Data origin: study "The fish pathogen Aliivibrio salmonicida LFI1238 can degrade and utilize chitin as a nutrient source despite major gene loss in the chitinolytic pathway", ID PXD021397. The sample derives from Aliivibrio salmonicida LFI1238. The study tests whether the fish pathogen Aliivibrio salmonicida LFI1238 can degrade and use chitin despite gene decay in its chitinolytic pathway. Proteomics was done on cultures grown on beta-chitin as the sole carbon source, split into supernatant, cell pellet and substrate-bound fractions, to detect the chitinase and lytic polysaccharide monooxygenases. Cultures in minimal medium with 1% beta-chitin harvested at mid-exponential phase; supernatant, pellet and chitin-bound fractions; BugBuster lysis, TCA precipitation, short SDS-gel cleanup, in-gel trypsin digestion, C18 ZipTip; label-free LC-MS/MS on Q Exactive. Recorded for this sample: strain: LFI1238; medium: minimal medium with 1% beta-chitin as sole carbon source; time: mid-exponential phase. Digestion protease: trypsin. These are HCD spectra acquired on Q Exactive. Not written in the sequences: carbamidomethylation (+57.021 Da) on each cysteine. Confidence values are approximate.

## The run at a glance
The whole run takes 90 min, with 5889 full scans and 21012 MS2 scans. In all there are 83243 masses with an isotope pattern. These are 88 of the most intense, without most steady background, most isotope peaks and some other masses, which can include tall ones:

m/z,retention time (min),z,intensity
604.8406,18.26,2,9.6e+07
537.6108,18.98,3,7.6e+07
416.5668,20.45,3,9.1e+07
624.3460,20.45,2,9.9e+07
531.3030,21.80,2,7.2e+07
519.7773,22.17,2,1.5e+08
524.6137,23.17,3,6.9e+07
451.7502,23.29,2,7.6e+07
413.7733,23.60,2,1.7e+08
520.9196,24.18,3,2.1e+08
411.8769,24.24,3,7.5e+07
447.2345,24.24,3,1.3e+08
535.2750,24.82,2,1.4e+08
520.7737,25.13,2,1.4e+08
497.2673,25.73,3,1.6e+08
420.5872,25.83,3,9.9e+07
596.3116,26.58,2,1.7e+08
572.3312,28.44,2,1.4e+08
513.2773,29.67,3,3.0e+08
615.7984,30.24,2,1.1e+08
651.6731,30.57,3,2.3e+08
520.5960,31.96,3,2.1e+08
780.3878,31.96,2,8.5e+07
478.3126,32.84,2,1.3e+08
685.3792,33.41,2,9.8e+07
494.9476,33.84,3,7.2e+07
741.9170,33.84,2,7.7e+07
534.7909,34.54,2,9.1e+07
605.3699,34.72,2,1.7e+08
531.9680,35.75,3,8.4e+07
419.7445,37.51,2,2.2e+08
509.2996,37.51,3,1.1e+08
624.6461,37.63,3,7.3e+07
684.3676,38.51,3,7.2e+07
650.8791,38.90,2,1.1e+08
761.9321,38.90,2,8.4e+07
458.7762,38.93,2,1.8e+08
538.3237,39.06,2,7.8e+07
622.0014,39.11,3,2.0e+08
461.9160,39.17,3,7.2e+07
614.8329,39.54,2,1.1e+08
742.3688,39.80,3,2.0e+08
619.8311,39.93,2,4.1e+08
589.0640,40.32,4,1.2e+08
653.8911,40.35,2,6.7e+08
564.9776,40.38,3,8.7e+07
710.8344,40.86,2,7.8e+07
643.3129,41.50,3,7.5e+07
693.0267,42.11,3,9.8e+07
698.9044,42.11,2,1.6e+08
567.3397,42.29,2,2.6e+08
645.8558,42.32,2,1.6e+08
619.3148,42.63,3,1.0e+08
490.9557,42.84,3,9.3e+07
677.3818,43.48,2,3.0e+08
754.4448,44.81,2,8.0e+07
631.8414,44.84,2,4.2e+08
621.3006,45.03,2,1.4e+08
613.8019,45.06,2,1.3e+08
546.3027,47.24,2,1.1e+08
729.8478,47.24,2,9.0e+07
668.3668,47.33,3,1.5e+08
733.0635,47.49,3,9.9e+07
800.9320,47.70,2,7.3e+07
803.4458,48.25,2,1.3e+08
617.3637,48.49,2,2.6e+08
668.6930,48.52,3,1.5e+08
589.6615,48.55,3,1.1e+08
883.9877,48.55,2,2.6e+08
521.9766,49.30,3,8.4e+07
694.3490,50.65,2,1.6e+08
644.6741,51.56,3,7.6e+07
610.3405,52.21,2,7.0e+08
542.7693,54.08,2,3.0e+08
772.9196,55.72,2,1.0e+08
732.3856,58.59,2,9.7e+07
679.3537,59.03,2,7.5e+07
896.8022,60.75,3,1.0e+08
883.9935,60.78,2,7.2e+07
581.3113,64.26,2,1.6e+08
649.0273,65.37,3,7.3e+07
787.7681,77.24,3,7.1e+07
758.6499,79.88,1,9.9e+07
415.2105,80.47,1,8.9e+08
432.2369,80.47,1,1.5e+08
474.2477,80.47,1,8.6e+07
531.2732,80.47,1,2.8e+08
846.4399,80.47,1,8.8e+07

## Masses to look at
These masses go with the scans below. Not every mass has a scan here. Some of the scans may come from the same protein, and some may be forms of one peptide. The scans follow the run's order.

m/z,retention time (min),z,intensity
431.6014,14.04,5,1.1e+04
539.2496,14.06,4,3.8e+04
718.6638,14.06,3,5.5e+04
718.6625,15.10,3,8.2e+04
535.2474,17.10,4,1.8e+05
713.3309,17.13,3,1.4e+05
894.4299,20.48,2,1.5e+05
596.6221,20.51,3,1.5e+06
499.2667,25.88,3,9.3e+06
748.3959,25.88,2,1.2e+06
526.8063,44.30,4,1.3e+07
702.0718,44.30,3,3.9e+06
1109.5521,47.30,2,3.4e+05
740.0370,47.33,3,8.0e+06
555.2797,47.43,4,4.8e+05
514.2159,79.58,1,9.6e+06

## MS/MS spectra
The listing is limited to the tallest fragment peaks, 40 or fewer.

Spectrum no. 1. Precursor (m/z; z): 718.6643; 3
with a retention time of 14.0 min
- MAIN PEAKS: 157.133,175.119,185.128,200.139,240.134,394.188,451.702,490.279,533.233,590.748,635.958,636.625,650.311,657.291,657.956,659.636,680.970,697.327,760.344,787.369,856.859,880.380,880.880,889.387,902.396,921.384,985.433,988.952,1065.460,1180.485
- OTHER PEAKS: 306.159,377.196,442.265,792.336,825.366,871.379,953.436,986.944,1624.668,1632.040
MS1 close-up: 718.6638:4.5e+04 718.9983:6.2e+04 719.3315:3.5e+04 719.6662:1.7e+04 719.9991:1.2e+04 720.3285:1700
Explained peaks: 175.119 is y1, 306.159 is y2, 377.196 is y3, 490.279 is y4, 650.311 is y5, 787.369 is y6, 394.188 is y6 2+, 902.396 is y7, 451.702 is y7 2+, 1065.460 is y8, 533.233 is y8 2+, 1180.485 is y9, 590.748 is y9 2+, 792.336 is y12 2+, 856.859 is y13 2+, 921.384 is y14 2+, 985.433 is y15 2+, 657.291 is y15 3+, 680.970 is y16 3+, 185.128 is b2, 442.265 is b4, 760.344 is y12-CH4SO 2+, 889.387 is y14-CH4SO 2+, 953.436 is y15-CH4SO 2+, 880.880 is b14-NH3 2+, 157.133 is a2, 697.327 is prec-CH4SO 3+, 200.139 is AK internal
Peptide: IAKEEM[+15.9949]QKDYDHCLAMR
Reliability: 0.99
Protein: Cysteine desulfurase IscS (iscS, B6EGX5)

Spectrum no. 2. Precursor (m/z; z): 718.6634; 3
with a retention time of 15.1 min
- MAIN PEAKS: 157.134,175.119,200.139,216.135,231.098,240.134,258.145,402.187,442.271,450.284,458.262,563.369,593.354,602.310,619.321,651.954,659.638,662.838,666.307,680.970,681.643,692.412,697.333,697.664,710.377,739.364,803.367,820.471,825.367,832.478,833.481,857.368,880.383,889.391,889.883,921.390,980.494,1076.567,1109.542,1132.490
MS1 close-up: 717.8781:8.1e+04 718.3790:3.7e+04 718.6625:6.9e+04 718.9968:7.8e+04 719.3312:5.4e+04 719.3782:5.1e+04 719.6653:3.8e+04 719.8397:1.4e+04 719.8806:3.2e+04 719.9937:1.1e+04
Same precursor as scan 1. A modification may sit on another residue here, which would move the fragments between the two sites. Recurring here: that scan's b4, y1, y14 2+ and y16 3+.
Explained peaks: 175.119 is y1, 666.307 is y5, 803.367 is y6, 402.187 is y6 2+, 921.390 is y14 2+, 680.970 is y16 3+, 442.271 is b4, 602.310 is y5-CH4SO, 739.364 is y6-CH4SO, 1132.490 is y9-CH4SO, 889.391 is y14-CH4SO 2+, 157.134 is a2, 697.333 is prec-CH4SO 3+, 697.664 is prec-CH4SO 3+ isotope
Peptide: IAKEEMQKDYDHCLAM[+15.9949]R
Reliability: 0.90
Protein: Cysteine desulfurase IscS (iscS, B6EGX5)

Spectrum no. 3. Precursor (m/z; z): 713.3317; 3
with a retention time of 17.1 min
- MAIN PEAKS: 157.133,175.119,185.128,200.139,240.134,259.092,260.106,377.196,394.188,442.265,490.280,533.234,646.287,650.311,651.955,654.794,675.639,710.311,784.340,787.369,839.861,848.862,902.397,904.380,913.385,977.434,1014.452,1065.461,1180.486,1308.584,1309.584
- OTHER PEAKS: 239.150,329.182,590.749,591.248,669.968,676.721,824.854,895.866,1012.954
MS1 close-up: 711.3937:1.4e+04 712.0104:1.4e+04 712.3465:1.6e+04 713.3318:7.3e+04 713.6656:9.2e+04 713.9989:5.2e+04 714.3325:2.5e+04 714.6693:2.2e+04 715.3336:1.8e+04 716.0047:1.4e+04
Against scan 2, the neutral mass is about 16.00 Da lighter. Recurring here: that scan's b4 and y1. Shifted by that mass, divided by the ion's charge: scan 2's y5 to 650.311, y6 to 787.369, y6 2+ to 394.188, y14 2+ to 913.385, y16 3+ to 675.639.
Explained peaks: 175.119 is y1, 377.196 is y3, 490.280 is y4, 650.311 is y5, 787.369 is y6, 394.188 is y6 2+, 902.397 is y7, 1065.461 is y8, 533.234 is y8 2+, 1180.486 is y9, 590.749 is y9 2+, 1308.584 is y10, 654.794 is y10 2+, 784.340 is y12 2+, 848.862 is y13 2+, 913.385 is y14 2+, 977.434 is y15 2+, 651.955 is y15 3+, 1012.954 is y16 2+, 675.639 is y16 3+, 185.128 is b2, 442.265 is b4, 824.854 is b13 2+, 646.287 is y10-NH3 2+, 710.311 is y11-NH3 2+, 839.861 is y13-H2O 2+, 904.380 is y14-H2O 2+, 157.133 is a2, 200.139 is AK internal, 259.092 is EE internal, 260.106 is MQ internal, 329.182 is AKE internal, 1309.584 is y10 isotope
Peptide: IAKEEMQKDYDHCLAMR
Reliability: 0.99
Protein: Cysteine desulfurase IscS (iscS, B6EGX5)

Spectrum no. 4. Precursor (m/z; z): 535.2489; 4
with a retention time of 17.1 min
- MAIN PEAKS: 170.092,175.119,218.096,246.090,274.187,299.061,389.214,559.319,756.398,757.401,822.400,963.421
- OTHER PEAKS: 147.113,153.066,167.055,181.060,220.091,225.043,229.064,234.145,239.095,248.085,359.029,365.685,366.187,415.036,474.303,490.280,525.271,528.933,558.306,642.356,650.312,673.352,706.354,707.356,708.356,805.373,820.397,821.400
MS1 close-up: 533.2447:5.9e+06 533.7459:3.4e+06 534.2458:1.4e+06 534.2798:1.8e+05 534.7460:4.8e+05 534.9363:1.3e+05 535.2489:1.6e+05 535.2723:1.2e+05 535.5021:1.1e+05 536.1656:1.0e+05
Same neutral mass as scan 3, in a different charge state and at about the same time. The peaks in common include scan 3's y1, y4 and y5.
Explained peaks: 175.119 is y1, 490.280 is y4, 650.312 is y5
Peptide: IAKEEMQKDYDHCLAMR
Reliability: 0.60
Protein: Cysteine desulfurase IscS (iscS, B6EGX5), if the peptide is right

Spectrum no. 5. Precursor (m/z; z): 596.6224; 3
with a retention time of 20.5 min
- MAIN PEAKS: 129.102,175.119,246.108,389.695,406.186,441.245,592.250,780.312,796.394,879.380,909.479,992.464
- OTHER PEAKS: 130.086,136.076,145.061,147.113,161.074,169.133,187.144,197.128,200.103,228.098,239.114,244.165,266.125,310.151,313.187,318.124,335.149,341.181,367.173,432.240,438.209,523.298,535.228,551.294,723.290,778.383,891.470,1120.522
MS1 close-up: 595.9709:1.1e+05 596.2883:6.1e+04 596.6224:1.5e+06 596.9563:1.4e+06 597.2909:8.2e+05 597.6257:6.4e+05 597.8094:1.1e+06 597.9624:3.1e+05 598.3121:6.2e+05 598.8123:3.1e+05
Explained peaks: 175.119 is y1, 335.149 is y2, 406.186 is y3, 535.228 is y4, 592.250 is y5, 723.290 is y6, 780.312 is y7, 879.380 is y8, 992.464 is y9, 1120.522 is y10, 145.061 is b2, 246.108 is b3, 796.394 is b8, 909.479 is b9, 318.124 is y2-NH3, 228.098 is b3-H2O, 341.181 is b4-H2O, 778.383 is b8-H2O, 389.695 is b8-H2O 2+, 891.470 is b9-H2O, 239.114 is TH internal, 266.125 is HQ internal, 310.151 is ATH internal, 367.173 is THQ internal, 438.209 is ATHQ internal
Peptide: SGTLATHQIVGMGEACR
Reliability: 0.99
Protein: Cysteine desulfurase IscS (iscS, B6EGX5)

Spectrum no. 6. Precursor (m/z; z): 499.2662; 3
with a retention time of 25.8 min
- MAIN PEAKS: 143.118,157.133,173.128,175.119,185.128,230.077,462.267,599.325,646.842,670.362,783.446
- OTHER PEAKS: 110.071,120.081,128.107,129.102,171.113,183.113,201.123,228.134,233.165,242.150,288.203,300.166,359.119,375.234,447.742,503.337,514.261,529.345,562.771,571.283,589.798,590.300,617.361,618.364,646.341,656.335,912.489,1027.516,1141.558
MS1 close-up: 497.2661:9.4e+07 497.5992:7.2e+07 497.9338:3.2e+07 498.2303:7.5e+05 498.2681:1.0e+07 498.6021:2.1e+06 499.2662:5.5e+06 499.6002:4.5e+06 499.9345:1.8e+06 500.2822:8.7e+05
Explained peaks: 175.119 is y1, 288.203 is y2, 375.234 is y3, 462.267 is y4, 599.325 is y5, 300.166 is y5 2+, 670.362 is y6, 783.446 is y7, 912.489 is y8, 1027.516 is y9, 514.261 is y9 2+, 1141.558 is y10, 571.283 is y10 2+, 656.335 is y12 2+, 185.128 is b2, 242.150 is b3, 447.742 is y8-H2O 2+, 562.771 is y10-NH3 2+, 157.133 is a2, 143.118 is LG-CO internal, 171.113 is LG internal, 173.128 is SI-CO internal, 183.113 is SI-H2O internal, 201.123 is SI internal, 228.134 is LN internal, 230.077 is ND internal, 359.119 is NDE internal, 110.071 is H immonium
Peptide: ALGLNDELAHSSIR
Reliability: 0.99
Protein: Cysteine desulfurase IscS (iscS, B6EGX5)

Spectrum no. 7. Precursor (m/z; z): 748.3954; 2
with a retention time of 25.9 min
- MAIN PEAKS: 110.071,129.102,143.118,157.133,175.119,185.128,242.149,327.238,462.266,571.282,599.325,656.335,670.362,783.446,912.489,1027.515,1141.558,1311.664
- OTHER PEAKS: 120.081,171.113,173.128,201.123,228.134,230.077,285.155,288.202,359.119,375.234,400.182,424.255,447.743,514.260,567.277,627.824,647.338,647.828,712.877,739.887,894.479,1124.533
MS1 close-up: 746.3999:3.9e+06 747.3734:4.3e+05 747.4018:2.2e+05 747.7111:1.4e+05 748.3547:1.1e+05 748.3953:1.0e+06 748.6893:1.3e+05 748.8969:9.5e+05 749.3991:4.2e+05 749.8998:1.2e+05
Same neutral mass as scan 6, in a different charge state and at about the same time. The peaks in common include that scan's y6, y7, y8, y9, y9 2+, y10, y10 2+ and y12 2+.
Explained peaks: 175.119 is y1, 288.202 is y2, 375.234 is y3, 462.266 is y4, 599.325 is y5, 670.362 is y6, 783.446 is y7, 912.489 is y8, 1027.515 is y9, 514.260 is y9 2+, 1141.558 is y10, 571.282 is y10 2+, 627.824 is y11 2+, 1311.664 is y12, 656.335 is y12 2+, 712.877 is y13 2+, 185.128 is b2, 242.149 is b3, 894.479 is y8-H2O, 447.743 is y8-H2O 2+, 1124.533 is y10-NH3, 647.828 is y12-NH3 2+, 567.277 is b6-NH3, 157.133 is a2, 739.887 is prec-NH3 2+, 143.118 is LG-CO internal, 171.113 is LG internal, 173.128 is SI-CO internal, 201.123 is SI internal, 228.134 is LN internal, 230.077 is ND internal, 285.155 is GLN internal, 359.119 is NDE internal, 400.182 is GLND internal, 110.071 is H immonium
Peptide: ALGLNDELAHSSIR
Reliability: 0.99
Protein: Cysteine desulfurase IscS (iscS, B6EGX5)

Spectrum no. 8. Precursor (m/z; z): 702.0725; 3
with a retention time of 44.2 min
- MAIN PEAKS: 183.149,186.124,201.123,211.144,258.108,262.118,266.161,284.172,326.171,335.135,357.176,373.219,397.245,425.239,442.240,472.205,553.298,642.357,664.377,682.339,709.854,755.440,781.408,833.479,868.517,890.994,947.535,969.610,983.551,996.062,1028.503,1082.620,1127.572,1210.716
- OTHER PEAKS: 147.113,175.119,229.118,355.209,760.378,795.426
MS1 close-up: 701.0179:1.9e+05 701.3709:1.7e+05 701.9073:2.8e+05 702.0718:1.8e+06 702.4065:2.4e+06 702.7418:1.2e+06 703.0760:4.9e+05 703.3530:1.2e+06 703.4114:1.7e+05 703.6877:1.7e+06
Explained peaks: 147.113 is y1, 284.172 is y2, 355.209 is y3, 442.240 is y4, 642.357 is y6, 755.440 is y7, 868.517 is y8, 983.551 is y9, 1082.620 is y10, 1210.716 is y11, 833.479 is y15 2+, 890.994 is y16 2+, 947.535 is y17 2+, 996.062 is y18 2+, 664.377 is y18 3+, 211.144 is b2, 795.426 is b7, 266.161 is y2-H2O, 183.149 is a2, 201.123 is IS internal, 229.118 is LD internal, 258.108 is QE internal, 326.171 is PLD internal, 357.176 is VQE internal, 425.239 is PLDV internal, 472.205 is DVQE internal, 553.298 is PLDVQ internal, 682.339 is PLDVQE internal
Peptide: IPLDVQEVKVDLISLSAHK
Reliability: 0.99
Protein: Cysteine desulfurase IscS (iscS, B6EGX5)

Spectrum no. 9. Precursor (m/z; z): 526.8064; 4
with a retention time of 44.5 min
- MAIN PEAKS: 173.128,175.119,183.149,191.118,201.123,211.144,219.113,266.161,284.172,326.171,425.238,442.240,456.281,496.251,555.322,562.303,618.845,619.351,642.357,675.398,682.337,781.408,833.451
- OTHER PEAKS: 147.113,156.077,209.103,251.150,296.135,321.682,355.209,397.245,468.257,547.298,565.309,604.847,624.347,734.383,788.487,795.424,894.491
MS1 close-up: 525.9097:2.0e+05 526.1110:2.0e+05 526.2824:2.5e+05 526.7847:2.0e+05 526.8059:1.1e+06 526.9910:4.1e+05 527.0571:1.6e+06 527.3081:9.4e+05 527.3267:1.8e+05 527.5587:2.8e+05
The same neutral mass as scan 8, in a different charge state and at about the same time. The peaks in common include that scan's b2, b7, y1, y2, y3, y4 and y6.
Explained peaks: 147.113 is y1, 284.172 is y2, 355.209 is y3, 442.240 is y4, 555.322 is y5, 642.357 is y6, 321.682 is y6 2+, 211.144 is b2, 795.424 is b7, 894.491 is b8, 618.845 is b11 2+, 266.161 is y2-H2O, 624.347 is y6-H2O, 183.149 is a2, 173.128 is IS-CO internal, 201.123 is IS internal, 209.103 is AH internal, 296.135 is SAH internal, 326.171 is PLD internal, 425.238 is PLDV internal, 456.281 is EVKV internal, 682.337 is PLDVQE internal, 619.351 is b11 2+ isotope
Peptide: IPLDVQEVKVDLISLSAHK
Reliability: 0.99
Protein: Cysteine desulfurase IscS (iscS, B6EGX5)

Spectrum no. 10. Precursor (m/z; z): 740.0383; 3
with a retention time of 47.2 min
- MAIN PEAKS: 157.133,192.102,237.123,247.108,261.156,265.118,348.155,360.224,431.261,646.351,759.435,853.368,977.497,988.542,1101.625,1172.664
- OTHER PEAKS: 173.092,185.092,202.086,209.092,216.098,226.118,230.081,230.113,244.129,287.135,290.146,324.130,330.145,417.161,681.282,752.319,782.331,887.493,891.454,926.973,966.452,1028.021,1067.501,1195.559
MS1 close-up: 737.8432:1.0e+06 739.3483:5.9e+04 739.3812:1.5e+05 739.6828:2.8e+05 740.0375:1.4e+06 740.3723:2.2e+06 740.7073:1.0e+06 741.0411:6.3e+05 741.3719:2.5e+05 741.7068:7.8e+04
Explained peaks: 261.156 is y2, 360.224 is y3, 431.261 is y4, 646.351 is y6, 759.435 is y7, 887.493 is y8, 988.542 is y9, 1101.625 is y10, 1172.664 is y11, 891.454 is y16 2+, 926.973 is y17 2+, 977.497 is y18 2+, 1028.021 is y19 2+, 265.118 is b2, 244.129 is y2-NH3, 247.108 is b2-H2O, 348.155 is b3-H2O, 237.123 is a2, 173.092 is TA internal, 216.098 is SQ internal, 230.113 is TQ internal, 287.135 is SQA internal, 324.130 is DHA internal, 417.161 is TAED internal
Peptide: YTTAEDIDHAITQISQAVNK
Reliability: 0.99
Protein: Cysteine desulfurase IscS (iscS, B6EGX5)

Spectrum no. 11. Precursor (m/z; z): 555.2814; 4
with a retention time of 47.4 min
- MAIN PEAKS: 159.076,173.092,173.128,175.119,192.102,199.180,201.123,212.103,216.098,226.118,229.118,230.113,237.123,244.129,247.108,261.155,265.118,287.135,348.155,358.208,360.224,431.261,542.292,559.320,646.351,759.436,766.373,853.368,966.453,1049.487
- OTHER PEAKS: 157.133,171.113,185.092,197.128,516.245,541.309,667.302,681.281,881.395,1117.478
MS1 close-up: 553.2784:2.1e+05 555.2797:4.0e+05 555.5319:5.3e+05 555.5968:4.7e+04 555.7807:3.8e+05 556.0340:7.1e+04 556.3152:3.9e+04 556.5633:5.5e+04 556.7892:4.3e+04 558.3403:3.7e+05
Same neutral mass as scan 10, in a different charge state and at about the same time. Recurring here: scan 10's b2, y2, y3, y4, y6 and y7.
Explained peaks: 261.155 is y2, 360.224 is y3, 431.261 is y4, 559.320 is y5, 646.351 is y6, 759.436 is y7, 265.118 is b2, 1117.478 is b10, 244.129 is y2-NH3, 542.292 is y5-NH3, 247.108 is b2-H2O, 348.155 is b3-H2O, 237.123 is a2, 171.113 is AV internal, 173.092 is TA internal, 173.128 is IS-CO internal, 201.123 is IS internal, 212.103 is TQ-H2O internal, 216.098 is SQ internal, 229.118 is DI internal, 230.113 is TQ internal, 287.135 is SQA internal
Peptide: YTTAEDIDHAITQISQAVNK
Reliability: 0.90
Protein: Cysteine desulfurase IscS (iscS, B6EGX5)

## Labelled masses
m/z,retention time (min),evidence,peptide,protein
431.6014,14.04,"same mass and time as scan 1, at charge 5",IAKEEM[+15.9949]QKDYDHCLAMR,iscS
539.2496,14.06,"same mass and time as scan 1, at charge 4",IAKEEM[+15.9949]QKDYDHCLAMR,iscS
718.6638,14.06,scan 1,IAKEEM[+15.9949]QKDYDHCLAMR,iscS
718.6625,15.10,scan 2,IAKEEMQKDYDHCLAM[+15.9949]R,iscS
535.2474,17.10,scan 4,IAKEEMQKDYDHCLAMR (uncertain),"iscS, if the peptide is right"
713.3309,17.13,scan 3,IAKEEMQKDYDHCLAMR,iscS
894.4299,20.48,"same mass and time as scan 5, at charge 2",SGTLATHQIVGMGEACR,iscS
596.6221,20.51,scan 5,SGTLATHQIVGMGEACR,iscS
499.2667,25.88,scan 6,ALGLNDELAHSSIR,iscS
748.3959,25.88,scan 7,ALGLNDELAHSSIR,iscS
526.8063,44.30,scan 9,IPLDVQEVKVDLISLSAHK,iscS
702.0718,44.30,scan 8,IPLDVQEVKVDLISLSAHK,iscS
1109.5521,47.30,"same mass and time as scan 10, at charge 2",YTTAEDIDHAITQISQAVNK,iscS
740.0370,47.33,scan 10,YTTAEDIDHAITQISQAVNK,iscS
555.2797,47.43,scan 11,YTTAEDIDHAITQISQAVNK,iscS
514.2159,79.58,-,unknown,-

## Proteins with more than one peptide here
- Scans 1, 2, 3, 5, 6, 7, 8, 9, 10 and 11: 5 peptides of Cysteine desulfurase IscS (iscS, B6EGX5). These scans cover residues 190-208, 243-276, 343-356 and 362-381 of its 406 residues. Scan 4 may belong here too.